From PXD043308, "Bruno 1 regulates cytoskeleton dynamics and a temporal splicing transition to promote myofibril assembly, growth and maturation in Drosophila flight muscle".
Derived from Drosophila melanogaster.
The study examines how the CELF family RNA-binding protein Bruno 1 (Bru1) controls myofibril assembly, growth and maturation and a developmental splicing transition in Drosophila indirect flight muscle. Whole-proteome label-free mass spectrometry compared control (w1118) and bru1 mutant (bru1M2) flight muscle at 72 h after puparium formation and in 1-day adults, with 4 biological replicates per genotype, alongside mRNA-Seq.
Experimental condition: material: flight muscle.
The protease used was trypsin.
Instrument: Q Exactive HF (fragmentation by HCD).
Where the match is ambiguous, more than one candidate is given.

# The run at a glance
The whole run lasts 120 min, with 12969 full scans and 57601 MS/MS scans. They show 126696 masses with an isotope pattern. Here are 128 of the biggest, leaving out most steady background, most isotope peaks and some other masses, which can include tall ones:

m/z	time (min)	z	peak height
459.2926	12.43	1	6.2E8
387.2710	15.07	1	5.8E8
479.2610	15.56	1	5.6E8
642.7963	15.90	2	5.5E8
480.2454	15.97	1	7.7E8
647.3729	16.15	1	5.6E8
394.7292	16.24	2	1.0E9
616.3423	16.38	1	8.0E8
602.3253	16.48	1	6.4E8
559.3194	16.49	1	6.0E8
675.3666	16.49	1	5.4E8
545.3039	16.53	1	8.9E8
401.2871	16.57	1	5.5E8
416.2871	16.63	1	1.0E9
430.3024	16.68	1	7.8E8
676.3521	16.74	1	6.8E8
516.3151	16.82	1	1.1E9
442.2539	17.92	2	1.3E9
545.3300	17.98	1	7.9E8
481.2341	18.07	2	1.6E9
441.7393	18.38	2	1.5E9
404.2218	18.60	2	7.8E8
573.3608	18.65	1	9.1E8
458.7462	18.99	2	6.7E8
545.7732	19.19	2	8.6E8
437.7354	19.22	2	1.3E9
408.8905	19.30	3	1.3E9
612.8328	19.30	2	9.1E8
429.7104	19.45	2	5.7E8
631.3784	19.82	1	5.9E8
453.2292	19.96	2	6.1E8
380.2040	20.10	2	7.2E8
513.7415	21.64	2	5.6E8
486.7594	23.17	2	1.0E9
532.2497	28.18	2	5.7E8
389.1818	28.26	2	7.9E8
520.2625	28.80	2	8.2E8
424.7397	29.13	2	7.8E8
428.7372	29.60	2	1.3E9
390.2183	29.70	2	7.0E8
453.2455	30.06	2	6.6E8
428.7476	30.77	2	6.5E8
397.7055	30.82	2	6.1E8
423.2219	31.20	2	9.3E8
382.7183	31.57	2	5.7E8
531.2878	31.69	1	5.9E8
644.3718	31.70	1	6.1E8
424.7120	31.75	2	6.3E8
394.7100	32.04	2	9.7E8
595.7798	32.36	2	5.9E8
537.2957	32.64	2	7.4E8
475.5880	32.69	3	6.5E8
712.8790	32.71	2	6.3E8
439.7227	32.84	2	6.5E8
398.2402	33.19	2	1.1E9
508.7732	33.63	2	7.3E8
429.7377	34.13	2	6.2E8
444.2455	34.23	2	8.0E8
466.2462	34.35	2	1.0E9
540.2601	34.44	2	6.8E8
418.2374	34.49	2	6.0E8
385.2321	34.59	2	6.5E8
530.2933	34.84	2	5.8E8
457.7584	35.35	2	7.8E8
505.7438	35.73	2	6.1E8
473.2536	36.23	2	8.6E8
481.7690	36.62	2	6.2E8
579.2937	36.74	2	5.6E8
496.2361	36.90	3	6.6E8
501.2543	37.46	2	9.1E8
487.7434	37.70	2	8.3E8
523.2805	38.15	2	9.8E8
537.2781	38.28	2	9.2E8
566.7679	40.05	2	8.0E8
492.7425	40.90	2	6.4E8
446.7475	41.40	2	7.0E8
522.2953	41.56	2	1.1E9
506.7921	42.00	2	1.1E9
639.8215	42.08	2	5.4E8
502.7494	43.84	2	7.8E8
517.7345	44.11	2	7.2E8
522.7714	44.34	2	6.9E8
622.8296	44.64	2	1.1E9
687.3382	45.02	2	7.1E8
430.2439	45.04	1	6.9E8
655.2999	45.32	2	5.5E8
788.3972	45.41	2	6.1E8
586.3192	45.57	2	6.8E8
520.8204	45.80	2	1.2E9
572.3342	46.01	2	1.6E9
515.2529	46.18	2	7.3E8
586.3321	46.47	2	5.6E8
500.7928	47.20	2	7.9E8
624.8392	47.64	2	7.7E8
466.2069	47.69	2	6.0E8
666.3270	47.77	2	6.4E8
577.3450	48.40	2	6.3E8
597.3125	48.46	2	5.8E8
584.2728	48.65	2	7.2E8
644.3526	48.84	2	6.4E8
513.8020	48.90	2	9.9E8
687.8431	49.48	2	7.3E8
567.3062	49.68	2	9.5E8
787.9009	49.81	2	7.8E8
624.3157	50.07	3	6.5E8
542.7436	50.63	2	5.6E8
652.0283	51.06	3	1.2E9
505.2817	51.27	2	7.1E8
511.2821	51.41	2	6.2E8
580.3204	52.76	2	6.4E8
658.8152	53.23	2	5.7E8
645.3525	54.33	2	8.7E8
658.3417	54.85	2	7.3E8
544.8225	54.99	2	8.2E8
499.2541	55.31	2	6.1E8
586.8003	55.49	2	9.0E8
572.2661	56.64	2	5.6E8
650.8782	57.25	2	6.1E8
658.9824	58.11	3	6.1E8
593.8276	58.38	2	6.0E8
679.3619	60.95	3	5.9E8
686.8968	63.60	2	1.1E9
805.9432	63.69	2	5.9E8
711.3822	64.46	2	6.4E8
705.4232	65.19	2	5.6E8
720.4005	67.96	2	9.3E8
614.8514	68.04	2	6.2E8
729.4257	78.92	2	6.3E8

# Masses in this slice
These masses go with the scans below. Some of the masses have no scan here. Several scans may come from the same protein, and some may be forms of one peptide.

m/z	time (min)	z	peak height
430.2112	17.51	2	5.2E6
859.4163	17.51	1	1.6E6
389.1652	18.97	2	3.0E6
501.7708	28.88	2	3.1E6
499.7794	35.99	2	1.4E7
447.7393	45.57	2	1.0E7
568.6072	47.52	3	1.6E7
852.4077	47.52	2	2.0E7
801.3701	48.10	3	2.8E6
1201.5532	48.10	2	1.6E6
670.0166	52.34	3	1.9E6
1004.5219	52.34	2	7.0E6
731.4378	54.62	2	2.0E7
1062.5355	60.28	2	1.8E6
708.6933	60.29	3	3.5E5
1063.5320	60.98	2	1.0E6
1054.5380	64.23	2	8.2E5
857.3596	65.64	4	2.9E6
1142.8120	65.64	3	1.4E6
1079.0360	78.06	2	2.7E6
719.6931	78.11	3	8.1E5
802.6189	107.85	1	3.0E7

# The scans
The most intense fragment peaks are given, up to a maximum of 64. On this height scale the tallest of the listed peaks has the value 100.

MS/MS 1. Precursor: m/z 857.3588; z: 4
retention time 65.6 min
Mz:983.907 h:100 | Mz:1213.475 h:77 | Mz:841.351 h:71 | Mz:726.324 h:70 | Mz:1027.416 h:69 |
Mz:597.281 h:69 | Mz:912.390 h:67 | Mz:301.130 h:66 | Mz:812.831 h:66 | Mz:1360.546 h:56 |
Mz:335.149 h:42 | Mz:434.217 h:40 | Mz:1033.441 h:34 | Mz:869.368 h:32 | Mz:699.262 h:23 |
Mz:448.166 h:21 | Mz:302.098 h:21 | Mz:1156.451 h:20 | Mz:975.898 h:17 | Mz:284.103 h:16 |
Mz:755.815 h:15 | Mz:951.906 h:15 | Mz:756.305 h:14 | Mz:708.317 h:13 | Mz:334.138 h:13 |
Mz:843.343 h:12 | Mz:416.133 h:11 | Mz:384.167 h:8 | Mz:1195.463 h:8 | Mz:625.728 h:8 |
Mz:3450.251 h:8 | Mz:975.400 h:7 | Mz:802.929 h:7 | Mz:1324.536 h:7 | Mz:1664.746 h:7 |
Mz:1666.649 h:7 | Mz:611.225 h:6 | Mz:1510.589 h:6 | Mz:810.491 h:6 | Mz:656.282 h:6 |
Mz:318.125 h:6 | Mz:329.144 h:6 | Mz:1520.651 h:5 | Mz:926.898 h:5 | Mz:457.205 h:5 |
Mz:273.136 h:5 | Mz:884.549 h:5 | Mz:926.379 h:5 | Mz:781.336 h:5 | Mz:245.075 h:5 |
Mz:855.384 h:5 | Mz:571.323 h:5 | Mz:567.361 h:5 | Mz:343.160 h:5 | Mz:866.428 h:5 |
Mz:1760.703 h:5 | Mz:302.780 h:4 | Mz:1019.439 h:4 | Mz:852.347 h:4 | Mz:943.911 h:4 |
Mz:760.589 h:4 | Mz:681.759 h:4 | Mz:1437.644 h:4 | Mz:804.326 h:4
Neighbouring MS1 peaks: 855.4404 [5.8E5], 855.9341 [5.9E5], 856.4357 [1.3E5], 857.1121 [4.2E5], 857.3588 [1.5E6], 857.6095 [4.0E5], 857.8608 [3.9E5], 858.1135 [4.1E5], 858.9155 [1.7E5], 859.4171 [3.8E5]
Best match: YHM[Oxidation]YSEGDNHFLNINDVFGEDADEYVC[Carbamidomethyl]R isolated at M+1 [99%]
Source protein: Bent, isoform I (bt, L0MN91)
Peaks accounted for:
983.907: b16^2
1213.475: y10
841.351: y6
726.324: y5
1027.416: y8
597.281: y4
912.390: y7
301.130: b2
812.831: b13^2
1360.546: y11
335.149: y2
434.217: y3
1033.441: b17^2
869.368: b14^2
699.262: b11^2
448.166: b3
302.098: int(EGD)
1156.451: y9
975.898: b16-17^2 iso1
755.815: b12^2
708.317: y5-18
334.138: int(FGE)
384.167: b3-64
1195.463: y10-18
625.728: b10^2
975.400: b16-17^2
611.225: b4
1510.589: b12
656.282: b16^3
318.125: y2-17
329.144: int(NDV)
457.205: int(NIND)
273.136: a2
926.379: b15^2
245.075: int(ED)
343.160: int(IND)
804.326: b13-17^2

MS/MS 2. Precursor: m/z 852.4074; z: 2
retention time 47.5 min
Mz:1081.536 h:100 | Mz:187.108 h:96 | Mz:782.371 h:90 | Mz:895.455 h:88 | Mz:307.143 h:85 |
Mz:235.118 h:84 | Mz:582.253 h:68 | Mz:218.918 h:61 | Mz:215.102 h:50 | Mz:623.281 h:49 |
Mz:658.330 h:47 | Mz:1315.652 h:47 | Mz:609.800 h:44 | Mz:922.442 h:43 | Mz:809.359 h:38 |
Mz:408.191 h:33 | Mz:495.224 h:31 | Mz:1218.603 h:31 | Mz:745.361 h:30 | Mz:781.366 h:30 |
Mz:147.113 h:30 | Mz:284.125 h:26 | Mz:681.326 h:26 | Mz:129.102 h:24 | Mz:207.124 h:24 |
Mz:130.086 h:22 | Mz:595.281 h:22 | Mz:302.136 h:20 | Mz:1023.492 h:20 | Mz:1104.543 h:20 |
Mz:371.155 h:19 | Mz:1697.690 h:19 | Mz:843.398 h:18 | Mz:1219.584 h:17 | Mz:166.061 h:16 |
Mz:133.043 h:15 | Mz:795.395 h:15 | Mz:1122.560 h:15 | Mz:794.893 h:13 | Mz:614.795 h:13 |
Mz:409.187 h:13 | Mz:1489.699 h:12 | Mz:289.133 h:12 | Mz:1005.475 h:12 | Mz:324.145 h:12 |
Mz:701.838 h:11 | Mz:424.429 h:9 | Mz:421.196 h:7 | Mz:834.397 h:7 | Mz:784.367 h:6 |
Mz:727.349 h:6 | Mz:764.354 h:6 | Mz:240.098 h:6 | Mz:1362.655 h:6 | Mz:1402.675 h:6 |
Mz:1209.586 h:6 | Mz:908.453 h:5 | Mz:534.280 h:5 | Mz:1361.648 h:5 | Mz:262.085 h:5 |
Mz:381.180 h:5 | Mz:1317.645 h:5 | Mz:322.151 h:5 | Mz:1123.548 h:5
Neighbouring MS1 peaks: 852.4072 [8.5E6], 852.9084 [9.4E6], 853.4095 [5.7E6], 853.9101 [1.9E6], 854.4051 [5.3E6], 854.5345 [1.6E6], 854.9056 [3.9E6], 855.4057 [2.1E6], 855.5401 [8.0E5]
Best match: DVSSPHWITVSSTC[Carbamidomethyl]K [99%]
Source protein: Bent, isoform I (bt, L0MN91)
Peaks accounted for:
1081.536: y9
187.108: a2
782.371: y7
895.455: y8
307.143: y2
235.118: int(PH)
582.253: y5
215.102: b2
623.281: b6
658.330: y11^2
1315.652: y11
609.800: y10^2
922.442: b8
809.359: b7
408.191: y3
495.224: y4
1218.603: y10
745.361: y13^2
781.366: a7
147.113: y1
284.125: b3-18
681.326: y6
129.102: y1-18
207.124: int(PH-28)
130.086: y1-17
595.281: a6
302.136: b3
1023.492: b9
1104.543: b10-18
371.155: b4-18
843.398: prec-18^2
133.043: immonium C(cam)
795.395: y14^2 iso1
1122.560: b10
794.893: y14^2
1489.699: y13
289.133: y2-18
1005.475: b9-18
324.145: int(HW)
701.838: y12^2
421.196: int(PHW)
764.354: y7-18
1402.675: y12
1209.586: b11
534.280: int(PHWI)
262.085: int(TC[Carbamidomethyl])
322.151: int(SPH)

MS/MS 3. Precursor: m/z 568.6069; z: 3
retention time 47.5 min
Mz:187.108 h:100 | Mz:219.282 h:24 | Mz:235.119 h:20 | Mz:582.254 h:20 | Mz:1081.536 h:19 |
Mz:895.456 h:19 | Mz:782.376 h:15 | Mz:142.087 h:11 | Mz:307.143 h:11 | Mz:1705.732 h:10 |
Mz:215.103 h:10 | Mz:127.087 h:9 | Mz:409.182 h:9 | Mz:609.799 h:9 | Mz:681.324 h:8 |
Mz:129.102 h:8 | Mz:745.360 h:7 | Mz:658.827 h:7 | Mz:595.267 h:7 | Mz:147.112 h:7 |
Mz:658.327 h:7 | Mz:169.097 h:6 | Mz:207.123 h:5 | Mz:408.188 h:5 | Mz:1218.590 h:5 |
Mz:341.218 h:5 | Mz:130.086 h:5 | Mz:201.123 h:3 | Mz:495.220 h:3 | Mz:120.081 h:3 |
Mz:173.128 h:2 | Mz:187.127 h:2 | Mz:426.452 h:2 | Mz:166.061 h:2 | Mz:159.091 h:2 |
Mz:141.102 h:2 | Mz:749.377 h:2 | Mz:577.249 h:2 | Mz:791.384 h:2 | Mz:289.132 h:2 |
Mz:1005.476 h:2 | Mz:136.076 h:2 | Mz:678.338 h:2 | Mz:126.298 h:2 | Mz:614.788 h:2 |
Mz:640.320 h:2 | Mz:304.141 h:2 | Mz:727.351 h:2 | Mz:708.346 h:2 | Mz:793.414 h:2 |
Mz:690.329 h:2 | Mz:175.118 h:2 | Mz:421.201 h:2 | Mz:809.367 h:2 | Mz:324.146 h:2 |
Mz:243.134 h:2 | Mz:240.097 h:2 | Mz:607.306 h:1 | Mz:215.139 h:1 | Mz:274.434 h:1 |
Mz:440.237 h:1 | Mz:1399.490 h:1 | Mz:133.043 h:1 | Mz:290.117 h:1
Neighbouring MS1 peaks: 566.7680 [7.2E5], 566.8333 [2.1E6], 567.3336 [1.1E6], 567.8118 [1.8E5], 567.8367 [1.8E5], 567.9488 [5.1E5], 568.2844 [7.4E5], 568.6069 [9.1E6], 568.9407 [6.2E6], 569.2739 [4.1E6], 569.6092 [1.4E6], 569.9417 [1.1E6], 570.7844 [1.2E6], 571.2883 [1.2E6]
The same neutral mass as scan 2, in a different charge state and at about the same time. The peaks in common include that scan's y6, y7, y8, y9, y10, y10^2, y11^2 and y13^2.
Best match: DVSSPHWITVSSTC[Carbamidomethyl]K [99%]
Source protein: Bent, isoform I (bt, L0MN91)
Peaks accounted for:
187.108: a2
235.119: int(PH)
582.254: y5
1081.536: y9
895.456: y8
782.376: y7
307.143: y2
215.103: b2
409.182: int(SSPH)
609.799: y10^2
681.324: y6
129.102: y1-18
745.360: y13^2
658.827: y11^2 iso1
147.112: y1
658.327: y11^2
207.123: int(PH-28)
408.188: y3
1218.590: y10
130.086: y1-17
201.123: int(TV)
495.220: y4
173.128: int(TV-28)
159.091: immonium W
289.132: y2-18
1005.476: b9-18
690.329: b13-18^2
421.201: int(PHW)
809.367: b7
324.146: int(HW)
215.139: int(IT)
133.043: immonium C(cam)
290.117: y2-17

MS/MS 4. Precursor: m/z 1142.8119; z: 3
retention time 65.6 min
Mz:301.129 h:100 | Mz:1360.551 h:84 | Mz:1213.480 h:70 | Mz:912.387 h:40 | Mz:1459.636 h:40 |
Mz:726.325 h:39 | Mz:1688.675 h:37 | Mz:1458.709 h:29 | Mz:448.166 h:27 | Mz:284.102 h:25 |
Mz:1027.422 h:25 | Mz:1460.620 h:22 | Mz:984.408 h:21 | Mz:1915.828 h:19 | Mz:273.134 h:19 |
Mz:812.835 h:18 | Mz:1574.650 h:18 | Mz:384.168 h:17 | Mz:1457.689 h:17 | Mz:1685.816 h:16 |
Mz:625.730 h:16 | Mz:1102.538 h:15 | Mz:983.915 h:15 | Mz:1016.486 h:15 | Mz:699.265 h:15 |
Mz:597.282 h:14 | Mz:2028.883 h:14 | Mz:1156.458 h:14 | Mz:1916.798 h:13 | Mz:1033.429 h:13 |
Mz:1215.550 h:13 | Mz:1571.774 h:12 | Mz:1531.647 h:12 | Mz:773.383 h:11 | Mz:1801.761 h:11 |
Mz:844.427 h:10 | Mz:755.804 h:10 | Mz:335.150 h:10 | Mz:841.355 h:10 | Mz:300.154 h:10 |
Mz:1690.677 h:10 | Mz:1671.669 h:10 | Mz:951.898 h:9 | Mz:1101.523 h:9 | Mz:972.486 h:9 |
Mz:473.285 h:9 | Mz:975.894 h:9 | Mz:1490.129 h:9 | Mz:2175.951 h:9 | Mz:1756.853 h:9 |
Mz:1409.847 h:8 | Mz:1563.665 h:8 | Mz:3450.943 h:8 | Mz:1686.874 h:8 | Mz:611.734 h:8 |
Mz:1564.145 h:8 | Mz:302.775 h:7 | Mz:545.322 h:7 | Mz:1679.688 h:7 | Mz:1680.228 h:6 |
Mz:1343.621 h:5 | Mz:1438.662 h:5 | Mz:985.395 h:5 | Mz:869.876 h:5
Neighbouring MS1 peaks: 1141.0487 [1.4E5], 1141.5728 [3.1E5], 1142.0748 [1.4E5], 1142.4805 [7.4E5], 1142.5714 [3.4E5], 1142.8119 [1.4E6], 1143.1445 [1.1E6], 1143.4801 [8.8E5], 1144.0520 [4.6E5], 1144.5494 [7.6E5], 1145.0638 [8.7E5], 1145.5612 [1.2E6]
Best match: YHM[Oxidation]YSEGDNHFLNINDVFGEDADEYVC[Carbamidomethyl]R isolated at M+1 [99%]
Source protein: Bent, isoform I (bt, L0MN91)
Peaks accounted for:
301.129: b2
1360.551: y11
1213.480: y10
912.387: y7
1459.636: y12
726.325: y5
1688.675: y14
448.166: b3
1027.422: y8
984.408: b16^2 iso1
1915.828: y16
273.134: a2
812.835: b13^2
1574.650: y13
384.168: b3-64
625.730: b10^2
983.915: b16^2
699.265: b11^2
597.282: y4
2028.883: y17
1156.458: y9
1033.429: b17^2
1801.761: y15
755.804: b12^2
335.150: y2
841.355: y6
1671.669: y14-17
2175.951: y18

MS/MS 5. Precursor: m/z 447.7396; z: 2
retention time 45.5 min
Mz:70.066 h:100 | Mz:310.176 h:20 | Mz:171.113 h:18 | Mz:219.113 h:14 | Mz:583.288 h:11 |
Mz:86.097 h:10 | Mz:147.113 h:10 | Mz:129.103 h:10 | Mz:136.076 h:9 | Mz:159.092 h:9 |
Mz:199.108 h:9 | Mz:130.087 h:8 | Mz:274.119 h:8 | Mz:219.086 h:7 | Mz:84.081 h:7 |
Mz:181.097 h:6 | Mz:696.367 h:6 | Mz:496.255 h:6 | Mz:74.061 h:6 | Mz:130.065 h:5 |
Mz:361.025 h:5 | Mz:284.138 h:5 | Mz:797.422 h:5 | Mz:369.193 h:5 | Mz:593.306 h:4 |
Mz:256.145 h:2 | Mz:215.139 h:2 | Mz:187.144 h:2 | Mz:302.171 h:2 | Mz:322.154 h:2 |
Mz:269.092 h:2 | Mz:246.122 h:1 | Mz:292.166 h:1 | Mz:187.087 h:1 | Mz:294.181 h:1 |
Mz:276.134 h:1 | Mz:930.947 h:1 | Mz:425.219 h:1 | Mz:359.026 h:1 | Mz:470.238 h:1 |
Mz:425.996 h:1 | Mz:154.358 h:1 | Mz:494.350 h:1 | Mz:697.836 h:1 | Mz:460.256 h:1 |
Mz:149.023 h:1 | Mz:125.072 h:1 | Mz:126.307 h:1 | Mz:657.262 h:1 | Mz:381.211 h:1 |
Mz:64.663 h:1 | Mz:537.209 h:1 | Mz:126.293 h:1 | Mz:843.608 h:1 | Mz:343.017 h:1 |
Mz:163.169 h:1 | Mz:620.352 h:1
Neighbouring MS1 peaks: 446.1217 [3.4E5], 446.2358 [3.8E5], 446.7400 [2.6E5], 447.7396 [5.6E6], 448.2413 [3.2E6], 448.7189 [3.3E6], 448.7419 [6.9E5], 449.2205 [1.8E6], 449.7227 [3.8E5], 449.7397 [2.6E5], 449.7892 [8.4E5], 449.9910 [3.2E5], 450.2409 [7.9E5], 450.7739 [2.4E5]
Best match: PTISWYK [99%]
Source protein: Bent, isoform I (bt, L0MN91)
Peaks accounted for:
70.066: immonium P
310.176: y2
171.113: a2
583.288: y4
86.097: immonium L/I
147.113: y1
129.103: y1-18
136.076: immonium Y
159.092: immonium W
199.108: b2
130.087: y1-17
274.119: int(SW)
84.081: immonium K-17
181.097: b2-18
696.367: y5
496.255: y3
74.061: immonium T
797.422: y6
215.139: int(TI)
187.144: int(TI-28)
302.171: int(TIS)
246.122: int(SW-28)
292.166: y2-18
294.181: b3-18
381.211: b4-18

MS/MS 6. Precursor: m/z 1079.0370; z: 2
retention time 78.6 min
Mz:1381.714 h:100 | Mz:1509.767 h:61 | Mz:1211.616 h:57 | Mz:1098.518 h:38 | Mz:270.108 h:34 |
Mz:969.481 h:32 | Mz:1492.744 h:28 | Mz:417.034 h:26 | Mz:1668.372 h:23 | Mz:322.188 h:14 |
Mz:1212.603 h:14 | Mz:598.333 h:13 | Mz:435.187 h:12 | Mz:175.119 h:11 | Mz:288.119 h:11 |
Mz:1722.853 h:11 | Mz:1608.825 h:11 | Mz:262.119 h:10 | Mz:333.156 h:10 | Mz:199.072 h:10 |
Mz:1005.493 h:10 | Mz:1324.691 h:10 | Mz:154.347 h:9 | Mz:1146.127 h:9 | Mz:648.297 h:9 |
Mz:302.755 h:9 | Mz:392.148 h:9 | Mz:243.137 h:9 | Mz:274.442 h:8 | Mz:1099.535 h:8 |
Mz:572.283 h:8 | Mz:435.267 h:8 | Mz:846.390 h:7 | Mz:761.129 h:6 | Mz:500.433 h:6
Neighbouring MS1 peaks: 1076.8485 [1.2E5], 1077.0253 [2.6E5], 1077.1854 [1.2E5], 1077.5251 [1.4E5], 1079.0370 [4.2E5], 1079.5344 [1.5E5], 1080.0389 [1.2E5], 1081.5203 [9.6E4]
Best match: DTAFNVQGLIENQEYIFR [99%]
Source protein: Bent, isoform I (bt, L0MN91)
Peaks accounted for:
1381.714: y11
1509.767: y12
1211.616: y9
1098.518: y8
270.108: b3-18
969.481: y7
1492.744: y12-17
322.188: y2
598.333: y4
435.187: b4
175.119: y1
288.119: b3
1722.853: y14
1608.825: y13
262.119: int(FN)
333.156: int(AFN)
199.072: b2-18
1324.691: y10
648.297: b6
435.267: y3

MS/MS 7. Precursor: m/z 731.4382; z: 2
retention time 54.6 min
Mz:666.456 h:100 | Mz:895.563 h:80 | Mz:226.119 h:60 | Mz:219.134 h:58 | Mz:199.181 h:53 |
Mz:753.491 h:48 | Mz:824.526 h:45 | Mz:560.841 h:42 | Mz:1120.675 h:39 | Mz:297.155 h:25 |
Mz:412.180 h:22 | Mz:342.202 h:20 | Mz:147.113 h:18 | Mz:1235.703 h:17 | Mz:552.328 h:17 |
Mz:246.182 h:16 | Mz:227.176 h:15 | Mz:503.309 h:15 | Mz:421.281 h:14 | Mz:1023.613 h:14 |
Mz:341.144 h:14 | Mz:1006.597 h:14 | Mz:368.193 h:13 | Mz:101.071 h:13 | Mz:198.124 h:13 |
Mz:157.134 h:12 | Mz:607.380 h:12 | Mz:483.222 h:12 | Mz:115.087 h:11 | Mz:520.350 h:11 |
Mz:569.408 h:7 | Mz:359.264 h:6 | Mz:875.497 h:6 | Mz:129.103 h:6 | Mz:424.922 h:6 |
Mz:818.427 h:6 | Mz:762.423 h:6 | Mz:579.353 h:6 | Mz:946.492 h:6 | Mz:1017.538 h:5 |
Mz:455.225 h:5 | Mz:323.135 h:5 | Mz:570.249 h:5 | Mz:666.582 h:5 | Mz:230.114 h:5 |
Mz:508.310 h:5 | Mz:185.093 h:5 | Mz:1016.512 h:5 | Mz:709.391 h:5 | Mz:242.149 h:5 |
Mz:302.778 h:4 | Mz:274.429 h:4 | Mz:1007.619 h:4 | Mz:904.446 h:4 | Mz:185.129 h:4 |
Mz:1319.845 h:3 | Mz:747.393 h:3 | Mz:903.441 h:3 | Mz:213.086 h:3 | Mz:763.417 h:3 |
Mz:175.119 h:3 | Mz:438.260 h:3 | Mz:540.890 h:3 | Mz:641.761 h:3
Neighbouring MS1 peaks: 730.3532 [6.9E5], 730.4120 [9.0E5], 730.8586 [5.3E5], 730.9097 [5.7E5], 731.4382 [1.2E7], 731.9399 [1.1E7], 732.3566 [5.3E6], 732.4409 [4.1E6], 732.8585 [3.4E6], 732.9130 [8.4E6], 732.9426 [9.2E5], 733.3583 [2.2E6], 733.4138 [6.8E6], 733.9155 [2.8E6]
Best match: IIDPQAASPPLIVK [99%]
Source protein: Bent, isoform I (bt, L0MN91)
Peaks accounted for:
666.456: y6
895.563: y9
226.119: int(PQ)
199.181: a2
753.491: y7
824.526: y8
560.841: y11^2
1120.675: y11
297.155: int(PQA)
412.180: int(DPQA)
342.202: b3
147.113: y1
1235.703: y12
552.328: y11-17^2
246.182: y2
227.176: b2
503.309: y10-18^2
421.281: int(PPLI)
1023.613: y10
341.144: int(DPQ)
1006.597: y10-17
368.193: int(PQAA)
101.071: immonium Q
198.124: int(PQ-28)
520.350: int(PPLIV)
569.408: y5
359.264: y3
129.103: y1-18
455.225: int(PQAAS)
230.114: int(AAS)
185.093: int(SP)
709.391: b7
213.086: int(DP)

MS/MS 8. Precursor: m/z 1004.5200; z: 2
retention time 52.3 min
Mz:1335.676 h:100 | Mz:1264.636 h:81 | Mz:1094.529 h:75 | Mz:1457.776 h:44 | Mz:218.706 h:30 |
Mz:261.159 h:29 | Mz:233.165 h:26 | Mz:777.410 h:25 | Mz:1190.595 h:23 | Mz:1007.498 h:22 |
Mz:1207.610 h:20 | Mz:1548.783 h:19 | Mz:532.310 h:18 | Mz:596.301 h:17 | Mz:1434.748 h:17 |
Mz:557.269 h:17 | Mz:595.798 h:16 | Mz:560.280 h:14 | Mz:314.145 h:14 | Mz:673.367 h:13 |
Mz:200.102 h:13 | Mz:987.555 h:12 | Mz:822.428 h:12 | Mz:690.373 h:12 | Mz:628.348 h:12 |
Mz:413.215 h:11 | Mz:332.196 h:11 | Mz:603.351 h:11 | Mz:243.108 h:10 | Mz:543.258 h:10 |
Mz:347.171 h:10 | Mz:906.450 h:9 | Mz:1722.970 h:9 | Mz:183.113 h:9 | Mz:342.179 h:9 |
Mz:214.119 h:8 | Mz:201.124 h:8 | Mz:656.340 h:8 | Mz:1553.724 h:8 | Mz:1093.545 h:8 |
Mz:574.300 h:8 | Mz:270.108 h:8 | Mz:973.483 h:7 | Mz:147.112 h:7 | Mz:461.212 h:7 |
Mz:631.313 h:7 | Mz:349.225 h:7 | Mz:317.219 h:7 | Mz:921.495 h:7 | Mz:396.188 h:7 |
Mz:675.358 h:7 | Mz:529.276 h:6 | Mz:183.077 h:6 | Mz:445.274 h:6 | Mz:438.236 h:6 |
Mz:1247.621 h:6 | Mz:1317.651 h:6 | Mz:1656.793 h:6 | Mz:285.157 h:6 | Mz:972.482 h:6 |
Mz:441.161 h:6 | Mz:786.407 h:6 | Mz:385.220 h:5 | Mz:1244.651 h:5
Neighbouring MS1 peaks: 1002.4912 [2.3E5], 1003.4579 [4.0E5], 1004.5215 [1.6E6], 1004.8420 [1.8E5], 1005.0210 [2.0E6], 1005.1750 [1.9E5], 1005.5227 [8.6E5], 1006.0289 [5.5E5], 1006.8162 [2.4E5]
Best match: IFAQNVAGLSTESSASQAVK [99%]
Source protein: Bent, isoform I (bt, L0MN91)
Peaks accounted for:
1335.676: y14
1264.636: y13
1094.529: y11
261.159: b2
233.165: a2
777.410: y8
1190.595: y12-17
1007.498: y10
1207.610: y12
1548.783: y16
532.310: y5
596.301: y12-17^2 iso1
1434.748: y15
557.269: b5-17
595.798: y12-17^2
314.145: int(AQN)
673.367: b6
200.102: int(AQ)
690.373: y7
413.215: int(AQNV)
332.196: b3
603.351: y6
243.108: int(QN)
347.171: int(FAQ)
906.450: y9
183.113: int(LS-18)
342.179: int(QNV)
214.119: int(NV)
201.124: int(LS)
656.340: b6-17
574.300: b5
147.112: y1
461.212: int(FAQN)
317.219: y3
445.274: y4
1247.621: y13-17
1317.651: y14-18
285.157: int(NVA)

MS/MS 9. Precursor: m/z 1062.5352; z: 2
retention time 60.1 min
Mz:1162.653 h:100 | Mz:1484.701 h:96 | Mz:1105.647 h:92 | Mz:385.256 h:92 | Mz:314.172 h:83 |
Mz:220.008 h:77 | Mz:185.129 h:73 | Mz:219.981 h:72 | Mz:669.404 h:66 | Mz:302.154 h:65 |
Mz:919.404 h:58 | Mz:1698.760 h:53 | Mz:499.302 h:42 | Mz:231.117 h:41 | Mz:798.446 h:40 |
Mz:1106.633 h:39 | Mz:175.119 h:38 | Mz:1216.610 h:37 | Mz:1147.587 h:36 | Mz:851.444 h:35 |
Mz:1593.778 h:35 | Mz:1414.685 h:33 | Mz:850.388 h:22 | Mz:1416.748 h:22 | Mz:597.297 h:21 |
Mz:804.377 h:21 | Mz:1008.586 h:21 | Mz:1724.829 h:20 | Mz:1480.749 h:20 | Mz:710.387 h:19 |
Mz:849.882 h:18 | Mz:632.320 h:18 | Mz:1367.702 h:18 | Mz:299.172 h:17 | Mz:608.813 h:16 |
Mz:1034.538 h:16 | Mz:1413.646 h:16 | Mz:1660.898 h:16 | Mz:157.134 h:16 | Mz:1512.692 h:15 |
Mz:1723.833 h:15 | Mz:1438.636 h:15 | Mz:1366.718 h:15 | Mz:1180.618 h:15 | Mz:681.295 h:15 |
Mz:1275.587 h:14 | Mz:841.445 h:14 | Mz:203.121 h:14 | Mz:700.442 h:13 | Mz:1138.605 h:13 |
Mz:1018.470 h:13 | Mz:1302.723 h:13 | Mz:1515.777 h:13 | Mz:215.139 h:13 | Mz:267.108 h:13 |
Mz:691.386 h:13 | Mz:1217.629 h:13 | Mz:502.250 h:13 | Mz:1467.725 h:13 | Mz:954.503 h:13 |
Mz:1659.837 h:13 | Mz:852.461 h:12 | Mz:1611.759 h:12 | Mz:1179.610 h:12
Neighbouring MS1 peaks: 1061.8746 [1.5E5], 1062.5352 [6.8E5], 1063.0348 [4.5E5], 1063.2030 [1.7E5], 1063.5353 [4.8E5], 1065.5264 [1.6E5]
Best match: VMAVNENGM[Oxidation]GPPLEGLNPIR [99%]
Source protein: Bent, isoform I (bt, L0MN91)
Peaks accounted for:
1162.653: y11
1105.647: y10
385.256: y3
669.404: y6
302.154: b3
499.302: y4
231.117: b2
798.446: y7
175.119: y1
1008.586: y9
1724.829: y16 iso1
1480.749: y14
1512.692: b15
1723.833: y16
1438.636: b14-17
1366.718: y13
203.121: a2
1302.723: y13-64
1659.837: y16-64

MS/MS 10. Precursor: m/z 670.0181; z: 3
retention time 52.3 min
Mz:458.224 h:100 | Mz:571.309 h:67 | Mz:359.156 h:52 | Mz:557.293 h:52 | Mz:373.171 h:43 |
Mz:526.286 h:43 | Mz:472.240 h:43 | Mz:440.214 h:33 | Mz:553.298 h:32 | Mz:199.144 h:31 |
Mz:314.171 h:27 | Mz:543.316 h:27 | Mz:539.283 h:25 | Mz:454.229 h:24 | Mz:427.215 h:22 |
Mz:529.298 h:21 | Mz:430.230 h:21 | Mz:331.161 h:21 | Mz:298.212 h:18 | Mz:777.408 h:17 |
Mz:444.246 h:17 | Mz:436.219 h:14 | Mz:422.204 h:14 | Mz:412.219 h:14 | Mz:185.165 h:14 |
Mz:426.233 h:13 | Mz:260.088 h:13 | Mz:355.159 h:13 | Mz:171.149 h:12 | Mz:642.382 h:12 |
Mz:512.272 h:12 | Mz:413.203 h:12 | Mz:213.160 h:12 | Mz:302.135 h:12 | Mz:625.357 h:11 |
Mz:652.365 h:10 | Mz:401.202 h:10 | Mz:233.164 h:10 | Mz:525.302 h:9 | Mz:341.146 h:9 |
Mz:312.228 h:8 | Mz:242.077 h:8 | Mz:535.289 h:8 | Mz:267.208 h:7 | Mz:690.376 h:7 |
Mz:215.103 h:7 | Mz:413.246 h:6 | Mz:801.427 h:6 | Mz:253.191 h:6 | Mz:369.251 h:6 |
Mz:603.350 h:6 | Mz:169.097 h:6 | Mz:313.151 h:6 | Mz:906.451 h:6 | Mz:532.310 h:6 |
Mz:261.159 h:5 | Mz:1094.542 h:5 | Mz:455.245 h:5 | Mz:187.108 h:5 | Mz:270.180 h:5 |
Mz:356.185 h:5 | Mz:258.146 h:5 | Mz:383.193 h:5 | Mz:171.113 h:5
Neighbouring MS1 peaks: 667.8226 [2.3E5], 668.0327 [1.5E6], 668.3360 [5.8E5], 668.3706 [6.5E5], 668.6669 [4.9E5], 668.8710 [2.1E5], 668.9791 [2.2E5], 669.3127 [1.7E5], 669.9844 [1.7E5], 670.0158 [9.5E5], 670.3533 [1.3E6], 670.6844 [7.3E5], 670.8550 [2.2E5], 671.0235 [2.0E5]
The same neutral mass as scan 8, at another charge and at about the same time. Shared peaks include scan 8's b2, y5, y6, y7, y8, y9 and y11.
Best match: IFAQNVAGLSTESSASQAVK [90%]
Source protein: Bent, isoform I (bt, L0MN91)
Peaks accounted for:
777.408: y8
233.164: a2
690.376: y7
801.427: b8
603.350: y6
906.451: y9
532.310: y5
261.159: b2
1094.542: y11
258.146: y5-17^2

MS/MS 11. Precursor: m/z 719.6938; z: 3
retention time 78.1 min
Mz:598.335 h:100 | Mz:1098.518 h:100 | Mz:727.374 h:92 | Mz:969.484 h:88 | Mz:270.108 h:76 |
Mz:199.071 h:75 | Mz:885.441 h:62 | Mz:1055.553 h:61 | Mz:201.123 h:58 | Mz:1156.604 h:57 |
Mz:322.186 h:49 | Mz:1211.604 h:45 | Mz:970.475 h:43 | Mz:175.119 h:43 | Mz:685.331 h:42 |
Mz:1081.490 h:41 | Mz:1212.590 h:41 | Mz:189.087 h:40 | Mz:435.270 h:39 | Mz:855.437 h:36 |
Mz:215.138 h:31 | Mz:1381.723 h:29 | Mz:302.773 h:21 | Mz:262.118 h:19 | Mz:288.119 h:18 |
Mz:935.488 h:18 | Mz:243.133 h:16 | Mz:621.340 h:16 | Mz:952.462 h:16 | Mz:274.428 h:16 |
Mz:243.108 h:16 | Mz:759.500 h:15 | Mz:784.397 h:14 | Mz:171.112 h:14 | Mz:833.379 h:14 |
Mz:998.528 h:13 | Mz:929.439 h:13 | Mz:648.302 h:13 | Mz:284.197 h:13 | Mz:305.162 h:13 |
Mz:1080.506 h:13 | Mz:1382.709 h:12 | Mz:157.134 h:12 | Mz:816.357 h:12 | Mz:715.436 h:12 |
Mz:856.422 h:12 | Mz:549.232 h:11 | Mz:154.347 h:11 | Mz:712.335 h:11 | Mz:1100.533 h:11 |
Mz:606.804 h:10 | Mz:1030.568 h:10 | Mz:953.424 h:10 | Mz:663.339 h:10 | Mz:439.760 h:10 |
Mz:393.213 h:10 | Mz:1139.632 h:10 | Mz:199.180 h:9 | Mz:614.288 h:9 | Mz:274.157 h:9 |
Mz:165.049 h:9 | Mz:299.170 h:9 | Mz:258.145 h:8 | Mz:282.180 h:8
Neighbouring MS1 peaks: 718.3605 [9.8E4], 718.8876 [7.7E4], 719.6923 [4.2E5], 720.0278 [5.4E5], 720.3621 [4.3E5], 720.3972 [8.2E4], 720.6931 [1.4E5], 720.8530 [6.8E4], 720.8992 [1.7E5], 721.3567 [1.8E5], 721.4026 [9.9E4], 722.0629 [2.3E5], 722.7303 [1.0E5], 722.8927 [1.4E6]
The same neutral mass as scan 6, in a different charge state. The peaks in common include that scan's y1, y2, y3, y4, y7, y8, y9 and y11.
Best match: DTAFNVQGLIENQEYIFR [99%]
Source protein: Bent, isoform I (bt, L0MN91)
Peaks accounted for:
598.335: y4
1098.518: y8
727.374: y5
969.484: y7
270.108: b3-18
199.071: b2-18
322.186: y2
1211.604: y9
175.119: y1
1081.490: y8-17
189.087: a2
435.270: y3
855.437: y6
215.138: int(IE-28)
1381.723: y11
262.118: int(FN)
288.119: b3
935.488: y15^2
243.133: int(IE)
952.462: y7-17
243.108: int(NQ)
171.112: int(GL)
833.379: b8
929.439: b9-17
648.302: b6
284.197: int(GLI)
305.162: y2-17
1080.506: y8-18
816.357: b8-17
549.232: b5
299.170: int(QGL)

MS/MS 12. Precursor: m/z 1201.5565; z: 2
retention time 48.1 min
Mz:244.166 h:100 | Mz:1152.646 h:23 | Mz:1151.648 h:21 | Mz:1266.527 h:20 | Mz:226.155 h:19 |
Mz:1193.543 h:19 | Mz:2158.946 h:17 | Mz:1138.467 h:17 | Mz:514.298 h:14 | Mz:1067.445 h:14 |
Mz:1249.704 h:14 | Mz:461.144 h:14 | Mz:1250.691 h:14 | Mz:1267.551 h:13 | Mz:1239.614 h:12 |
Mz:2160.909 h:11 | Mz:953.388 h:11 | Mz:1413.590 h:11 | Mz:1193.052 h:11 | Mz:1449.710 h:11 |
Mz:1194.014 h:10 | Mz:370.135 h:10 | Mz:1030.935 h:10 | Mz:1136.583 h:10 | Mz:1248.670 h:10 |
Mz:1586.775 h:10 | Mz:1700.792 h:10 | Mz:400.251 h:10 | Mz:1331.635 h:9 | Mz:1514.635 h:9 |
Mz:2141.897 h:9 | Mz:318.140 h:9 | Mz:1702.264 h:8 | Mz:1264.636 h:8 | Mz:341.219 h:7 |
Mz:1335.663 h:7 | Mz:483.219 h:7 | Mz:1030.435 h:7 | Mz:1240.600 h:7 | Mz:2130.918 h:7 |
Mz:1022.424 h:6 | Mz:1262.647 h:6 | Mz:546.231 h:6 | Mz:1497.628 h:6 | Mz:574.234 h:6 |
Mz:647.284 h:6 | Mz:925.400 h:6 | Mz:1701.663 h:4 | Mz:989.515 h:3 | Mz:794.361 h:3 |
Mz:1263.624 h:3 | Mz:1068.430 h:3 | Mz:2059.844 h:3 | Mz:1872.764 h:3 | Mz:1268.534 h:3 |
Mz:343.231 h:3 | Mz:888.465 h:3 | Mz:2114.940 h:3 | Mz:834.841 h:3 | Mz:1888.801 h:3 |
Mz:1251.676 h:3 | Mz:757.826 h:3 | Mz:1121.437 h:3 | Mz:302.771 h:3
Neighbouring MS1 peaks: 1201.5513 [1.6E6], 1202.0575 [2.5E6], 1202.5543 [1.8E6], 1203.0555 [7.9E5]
Best match: DANC[Carbamidomethyl]IQNHNAQFTC[Carbamidomethyl]TINGVPK [99%]
Source protein: Bent, isoform I (bt, L0MN91)
Peaks accounted for:
244.166: y2
1266.527: b11
226.155: y2-18
1193.543: prec-17^2 iso1
2158.946: b19
1138.467: b10
514.298: y5
1067.445: b9
461.144: b4
953.388: b8
1413.590: b12
1193.052: prec-17^2
1449.710: y13
1030.935: b18^2 iso1
1136.583: y10
1586.775: y14
1700.792: y15
400.251: y4
1514.635: b13
2141.897: b19-17
1264.636: y11
1335.663: y12
1030.435: b18^2
546.231: a5
1497.628: b13-17
574.234: b5
925.400: a8
989.515: y9
2059.844: b18
343.231: y3
888.465: y8
1888.801: b16
757.826: b13^2
1121.437: b10-17

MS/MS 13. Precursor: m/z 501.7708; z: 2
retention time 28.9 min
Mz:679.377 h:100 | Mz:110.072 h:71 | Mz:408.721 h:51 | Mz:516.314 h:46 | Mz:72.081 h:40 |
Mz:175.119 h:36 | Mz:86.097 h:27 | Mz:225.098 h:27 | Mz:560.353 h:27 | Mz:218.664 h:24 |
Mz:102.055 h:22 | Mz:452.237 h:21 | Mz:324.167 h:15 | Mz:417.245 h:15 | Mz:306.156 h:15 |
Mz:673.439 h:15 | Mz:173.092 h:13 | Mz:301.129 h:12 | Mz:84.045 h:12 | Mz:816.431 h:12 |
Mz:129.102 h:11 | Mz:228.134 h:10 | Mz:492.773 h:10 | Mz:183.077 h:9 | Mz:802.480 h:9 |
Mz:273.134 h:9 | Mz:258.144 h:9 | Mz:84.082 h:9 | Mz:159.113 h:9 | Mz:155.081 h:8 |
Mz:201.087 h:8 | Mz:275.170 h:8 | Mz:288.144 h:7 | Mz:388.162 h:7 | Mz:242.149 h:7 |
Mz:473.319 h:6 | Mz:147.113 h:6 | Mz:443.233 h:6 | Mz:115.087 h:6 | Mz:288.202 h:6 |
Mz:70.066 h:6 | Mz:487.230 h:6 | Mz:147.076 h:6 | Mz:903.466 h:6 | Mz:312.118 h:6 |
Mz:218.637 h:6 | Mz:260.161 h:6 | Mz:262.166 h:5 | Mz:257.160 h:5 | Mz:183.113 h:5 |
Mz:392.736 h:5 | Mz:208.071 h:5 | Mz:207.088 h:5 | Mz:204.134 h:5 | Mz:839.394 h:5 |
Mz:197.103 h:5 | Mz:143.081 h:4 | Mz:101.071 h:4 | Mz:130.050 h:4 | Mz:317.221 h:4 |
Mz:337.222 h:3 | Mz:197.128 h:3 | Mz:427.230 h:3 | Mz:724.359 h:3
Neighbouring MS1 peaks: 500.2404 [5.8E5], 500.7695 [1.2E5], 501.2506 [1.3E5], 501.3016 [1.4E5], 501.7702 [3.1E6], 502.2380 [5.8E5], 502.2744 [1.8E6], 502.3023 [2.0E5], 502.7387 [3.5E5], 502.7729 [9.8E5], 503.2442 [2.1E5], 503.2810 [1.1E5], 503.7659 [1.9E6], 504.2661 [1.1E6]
Best match: VSHYVIER [99%]
Source protein: Bent, isoform I (bt, L0MN91)
Peaks accounted for:
679.377: y5
110.072: immonium H
408.721: y6^2
516.314: y4
72.081: immonium V
175.119: y1
86.097: immonium L/I
225.098: int(SH)
102.055: immonium E
452.237: y7^2
324.167: b3
417.245: y3
306.156: b3-18
301.129: int(HY)
84.045: immonium E-18
816.431: y6
273.134: int(HY-28)
159.113: a2
388.162: int(SHY)
443.233: y7-18^2
487.230: b4
903.466: y7
207.088: int(SH-18)
197.103: int(SH-28)

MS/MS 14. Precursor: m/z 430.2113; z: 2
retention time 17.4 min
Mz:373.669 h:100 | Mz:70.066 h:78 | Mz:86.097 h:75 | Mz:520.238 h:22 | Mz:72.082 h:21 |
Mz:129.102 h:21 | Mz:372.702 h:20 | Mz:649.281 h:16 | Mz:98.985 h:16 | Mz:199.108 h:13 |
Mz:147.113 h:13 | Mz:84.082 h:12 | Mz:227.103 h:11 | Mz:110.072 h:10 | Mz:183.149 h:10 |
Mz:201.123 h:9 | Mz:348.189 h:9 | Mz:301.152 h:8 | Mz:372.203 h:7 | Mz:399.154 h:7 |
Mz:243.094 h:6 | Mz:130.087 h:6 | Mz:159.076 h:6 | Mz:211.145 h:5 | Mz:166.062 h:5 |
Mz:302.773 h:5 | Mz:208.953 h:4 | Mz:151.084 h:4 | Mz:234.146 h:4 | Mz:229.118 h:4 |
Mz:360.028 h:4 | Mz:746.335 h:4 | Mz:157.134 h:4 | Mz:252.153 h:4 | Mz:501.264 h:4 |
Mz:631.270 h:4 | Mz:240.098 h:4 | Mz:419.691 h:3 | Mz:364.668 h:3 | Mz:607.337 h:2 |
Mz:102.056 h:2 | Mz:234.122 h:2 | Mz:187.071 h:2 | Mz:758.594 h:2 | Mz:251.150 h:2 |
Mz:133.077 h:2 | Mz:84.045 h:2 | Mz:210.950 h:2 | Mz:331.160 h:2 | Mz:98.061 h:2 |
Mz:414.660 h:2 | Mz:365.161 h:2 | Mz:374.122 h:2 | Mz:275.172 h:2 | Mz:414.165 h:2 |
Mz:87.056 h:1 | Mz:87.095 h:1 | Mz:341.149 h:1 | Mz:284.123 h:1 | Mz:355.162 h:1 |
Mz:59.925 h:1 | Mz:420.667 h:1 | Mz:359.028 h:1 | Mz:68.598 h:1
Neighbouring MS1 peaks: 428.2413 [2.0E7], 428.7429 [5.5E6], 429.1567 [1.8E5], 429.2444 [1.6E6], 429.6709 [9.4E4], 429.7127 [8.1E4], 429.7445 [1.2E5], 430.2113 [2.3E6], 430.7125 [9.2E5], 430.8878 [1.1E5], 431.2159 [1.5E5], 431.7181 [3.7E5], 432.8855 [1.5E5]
Best match: LPEGDNSK [99%]
Source protein: Bent, isoform I (bt, L0MN91)
Peaks accounted for:
373.669: y7^2
70.066: immonium P
86.097: immonium L/I
520.238: y5
129.102: y1-18
649.281: y6
199.108: int(PE-28)
147.113: y1
84.082: immonium K-17
227.103: int(PE)
183.149: a2
348.189: y3
399.154: int(PEGD)
130.087: y1-17
159.076: int(EG-28)
211.145: b2
234.146: y2
746.335: y7
631.270: y6-18
364.668: y7-18^2
102.056: immonium E
187.071: int(EG)
84.045: immonium E-18
331.160: y3-17
365.161: y7-17^2
87.056: immonium N
284.123: int(PEG)

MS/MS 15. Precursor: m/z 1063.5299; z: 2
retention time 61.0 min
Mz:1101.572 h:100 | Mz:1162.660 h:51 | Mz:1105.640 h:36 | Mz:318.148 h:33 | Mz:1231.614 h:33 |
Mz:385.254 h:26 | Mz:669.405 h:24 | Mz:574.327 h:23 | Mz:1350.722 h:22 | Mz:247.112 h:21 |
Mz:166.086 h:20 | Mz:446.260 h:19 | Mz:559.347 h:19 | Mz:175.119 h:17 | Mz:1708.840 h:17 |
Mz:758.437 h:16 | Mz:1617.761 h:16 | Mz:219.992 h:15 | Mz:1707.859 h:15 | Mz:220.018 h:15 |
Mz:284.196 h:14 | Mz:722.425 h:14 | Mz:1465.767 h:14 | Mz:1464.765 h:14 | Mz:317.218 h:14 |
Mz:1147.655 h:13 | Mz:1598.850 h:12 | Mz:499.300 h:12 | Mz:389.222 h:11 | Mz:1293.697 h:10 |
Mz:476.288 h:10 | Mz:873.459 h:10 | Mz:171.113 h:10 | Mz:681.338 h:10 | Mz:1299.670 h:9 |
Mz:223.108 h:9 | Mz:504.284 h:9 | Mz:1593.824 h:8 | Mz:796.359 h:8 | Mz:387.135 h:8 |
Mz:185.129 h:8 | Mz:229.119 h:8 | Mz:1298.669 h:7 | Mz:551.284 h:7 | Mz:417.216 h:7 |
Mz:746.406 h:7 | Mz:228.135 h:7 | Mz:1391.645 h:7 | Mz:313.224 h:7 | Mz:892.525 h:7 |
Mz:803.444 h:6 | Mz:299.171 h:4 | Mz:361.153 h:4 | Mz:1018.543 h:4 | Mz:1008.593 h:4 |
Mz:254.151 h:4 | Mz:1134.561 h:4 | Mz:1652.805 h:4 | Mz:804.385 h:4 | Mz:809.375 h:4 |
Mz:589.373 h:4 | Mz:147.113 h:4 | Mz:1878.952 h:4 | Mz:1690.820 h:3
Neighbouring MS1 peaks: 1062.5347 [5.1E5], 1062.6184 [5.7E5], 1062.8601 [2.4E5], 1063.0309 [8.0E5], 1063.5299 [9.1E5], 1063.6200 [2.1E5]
Best match: VM[Oxidation]AVN[Deamidated]ENGMGPPLEGLNPIR isolated at M+1 [75%] or VM[Oxidation]AVNEN[Deamidated]GMGPPLEGLNPIR isolated at M+1 [5%] or VM[Oxidation]AVNENGMGPPLEGLNPIR isolated at M+2 [5%]
Source protein: Bent, isoform I (bt, L0MN91)
Peaks accounted for under the best match:
1162.660: y11
1105.640: y10
318.148: b3
385.254: y3
669.405: y6
1350.722: y13
247.112: b2
175.119: y1
1708.840: y16
1465.767: y14 iso1
1464.765: y14
499.300: y4
389.222: a4
1293.697: y12
1593.824: y15
417.216: b4
1008.593: y9
254.151: b3-64
1878.952: y18
1690.820: y16-18

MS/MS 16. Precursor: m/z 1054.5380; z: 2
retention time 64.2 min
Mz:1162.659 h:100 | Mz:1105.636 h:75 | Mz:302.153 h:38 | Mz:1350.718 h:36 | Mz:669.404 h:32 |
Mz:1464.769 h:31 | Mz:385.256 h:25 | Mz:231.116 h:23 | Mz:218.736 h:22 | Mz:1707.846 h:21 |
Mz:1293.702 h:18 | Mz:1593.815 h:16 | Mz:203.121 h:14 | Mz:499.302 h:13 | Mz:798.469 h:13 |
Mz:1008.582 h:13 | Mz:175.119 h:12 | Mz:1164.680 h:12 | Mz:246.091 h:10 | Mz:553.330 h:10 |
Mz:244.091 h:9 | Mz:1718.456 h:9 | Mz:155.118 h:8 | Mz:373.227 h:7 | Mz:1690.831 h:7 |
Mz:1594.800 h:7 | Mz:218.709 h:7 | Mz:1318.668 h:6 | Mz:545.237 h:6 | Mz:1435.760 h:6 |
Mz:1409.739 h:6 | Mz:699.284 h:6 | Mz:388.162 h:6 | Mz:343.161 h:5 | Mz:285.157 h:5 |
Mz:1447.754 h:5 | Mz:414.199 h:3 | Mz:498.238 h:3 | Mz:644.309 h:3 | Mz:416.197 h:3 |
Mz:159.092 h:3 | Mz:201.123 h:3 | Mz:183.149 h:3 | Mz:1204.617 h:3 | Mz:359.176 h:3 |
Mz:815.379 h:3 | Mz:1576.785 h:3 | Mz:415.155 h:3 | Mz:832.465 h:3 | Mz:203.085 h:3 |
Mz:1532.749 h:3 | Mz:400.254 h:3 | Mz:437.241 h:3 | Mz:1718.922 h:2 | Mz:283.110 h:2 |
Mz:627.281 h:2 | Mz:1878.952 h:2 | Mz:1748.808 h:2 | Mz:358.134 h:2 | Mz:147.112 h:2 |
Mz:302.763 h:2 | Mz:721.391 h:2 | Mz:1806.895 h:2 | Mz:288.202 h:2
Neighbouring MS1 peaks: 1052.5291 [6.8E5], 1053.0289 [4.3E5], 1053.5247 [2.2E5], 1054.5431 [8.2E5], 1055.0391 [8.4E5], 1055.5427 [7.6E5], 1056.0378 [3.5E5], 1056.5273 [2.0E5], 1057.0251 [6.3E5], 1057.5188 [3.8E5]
Against scan 9, the neutral mass is about 15.99 Da lighter. The peaks in common include that scan's b3, y1, y3, y4, y6, y9, y10 and y11. Shifted by that mass: that scan's y13 to 1350.718, y14 to 1464.769, y16 to 1707.846.
Best match: VMAVNENGMGPPLEGLNPIR [99%]
Source protein: Bent, isoform I (bt, L0MN91)
Peaks accounted for:
1162.659: y11
1105.636: y10
302.153: b3
1350.718: y13
669.404: y6
1464.769: y14
385.256: y3
231.116: b2
1707.846: y16
1293.702: y12
1593.815: y15
203.121: a2
499.302: y4
1008.582: y9
175.119: y1
246.091: int(GMG)
553.330: y10^2
244.091: int(NE)
1690.831: y16-17
343.161: int(VNE)
285.157: int(AVN)
1447.754: y14-17
414.199: int(AVNE)
498.238: b5-17
644.309: b6
416.197: int(MAVN)
815.379: b8
1576.785: y15-17
415.155: int(NENG)
203.085: int(MA)
437.241: int(PPLE)
627.281: b6-17
358.134: int(NEN)
1806.895: y17
288.202: y2

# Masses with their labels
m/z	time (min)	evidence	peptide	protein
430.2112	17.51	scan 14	LPEGDNSK	Bent, isoform I (L0MN91)
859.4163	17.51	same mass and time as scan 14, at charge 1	LPEGDNSK	Bent, isoform I (L0MN91)
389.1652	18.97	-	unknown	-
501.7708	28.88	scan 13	VSHYVIER	Bent, isoform I (L0MN91)
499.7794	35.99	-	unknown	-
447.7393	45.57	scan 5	PTISWYK	Bent, isoform I (L0MN91)
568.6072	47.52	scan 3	DVSSPHWITVSSTC[Carbamidomethyl]K	Bent, isoform I (L0MN91)
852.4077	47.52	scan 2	DVSSPHWITVSSTC[Carbamidomethyl]K	Bent, isoform I (L0MN91)
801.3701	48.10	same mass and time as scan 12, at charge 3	DANC[Carbamidomethyl]IQNHNAQFTC[Carbamidomethyl]TINGVPK	Bent, isoform I (L0MN91)
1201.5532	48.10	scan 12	DANC[Carbamidomethyl]IQNHNAQFTC[Carbamidomethyl]TINGVPK	Bent, isoform I (L0MN91)
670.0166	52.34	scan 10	IFAQNVAGLSTESSASQAVK	Bent, isoform I (L0MN91)
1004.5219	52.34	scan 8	IFAQNVAGLSTESSASQAVK	Bent, isoform I (L0MN91)
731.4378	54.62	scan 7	IIDPQAASPPLIVK	Bent, isoform I (L0MN91)
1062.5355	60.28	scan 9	VMAVNENGM[Oxidation]GPPLEGLNPIR	Bent, isoform I (L0MN91)
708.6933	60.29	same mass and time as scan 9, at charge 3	VMAVNENGM[Oxidation]GPPLEGLNPIR	Bent, isoform I (L0MN91)
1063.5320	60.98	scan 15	VM[Oxidation]AVN[Deamidated]ENGMGPPLEGLNPIR isolated at M+1 (uncertain)	Bent, isoform I (L0MN91)
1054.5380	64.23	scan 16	VMAVNENGMGPPLEGLNPIR	Bent, isoform I (L0MN91)
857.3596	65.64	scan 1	YHM[Oxidation]YSEGDNHFLNINDVFGEDADEYVC[Carbamidomethyl]R isolated at M+1	Bent, isoform I (L0MN91)
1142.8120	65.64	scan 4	YHM[Oxidation]YSEGDNHFLNINDVFGEDADEYVC[Carbamidomethyl]R isolated at M+1	Bent, isoform I (L0MN91)
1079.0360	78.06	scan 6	DTAFNVQGLIENQEYIFR	Bent, isoform I (L0MN91)
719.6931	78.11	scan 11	DTAFNVQGLIENQEYIFR	Bent, isoform I (L0MN91)
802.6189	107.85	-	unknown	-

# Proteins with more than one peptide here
- Scans 1, 2, 3, 4, 5, 6, 7, 8, 9, 10, 11, 12, 13, 14, 15 and 16: 10 peptides of Bent, isoform I (bt, L0MN91). These scans cover residues 7292-7299, 7409-7416, 7418-7470, 7552-7585, 7589-7616 and 7627-7654 of its 8866 residues.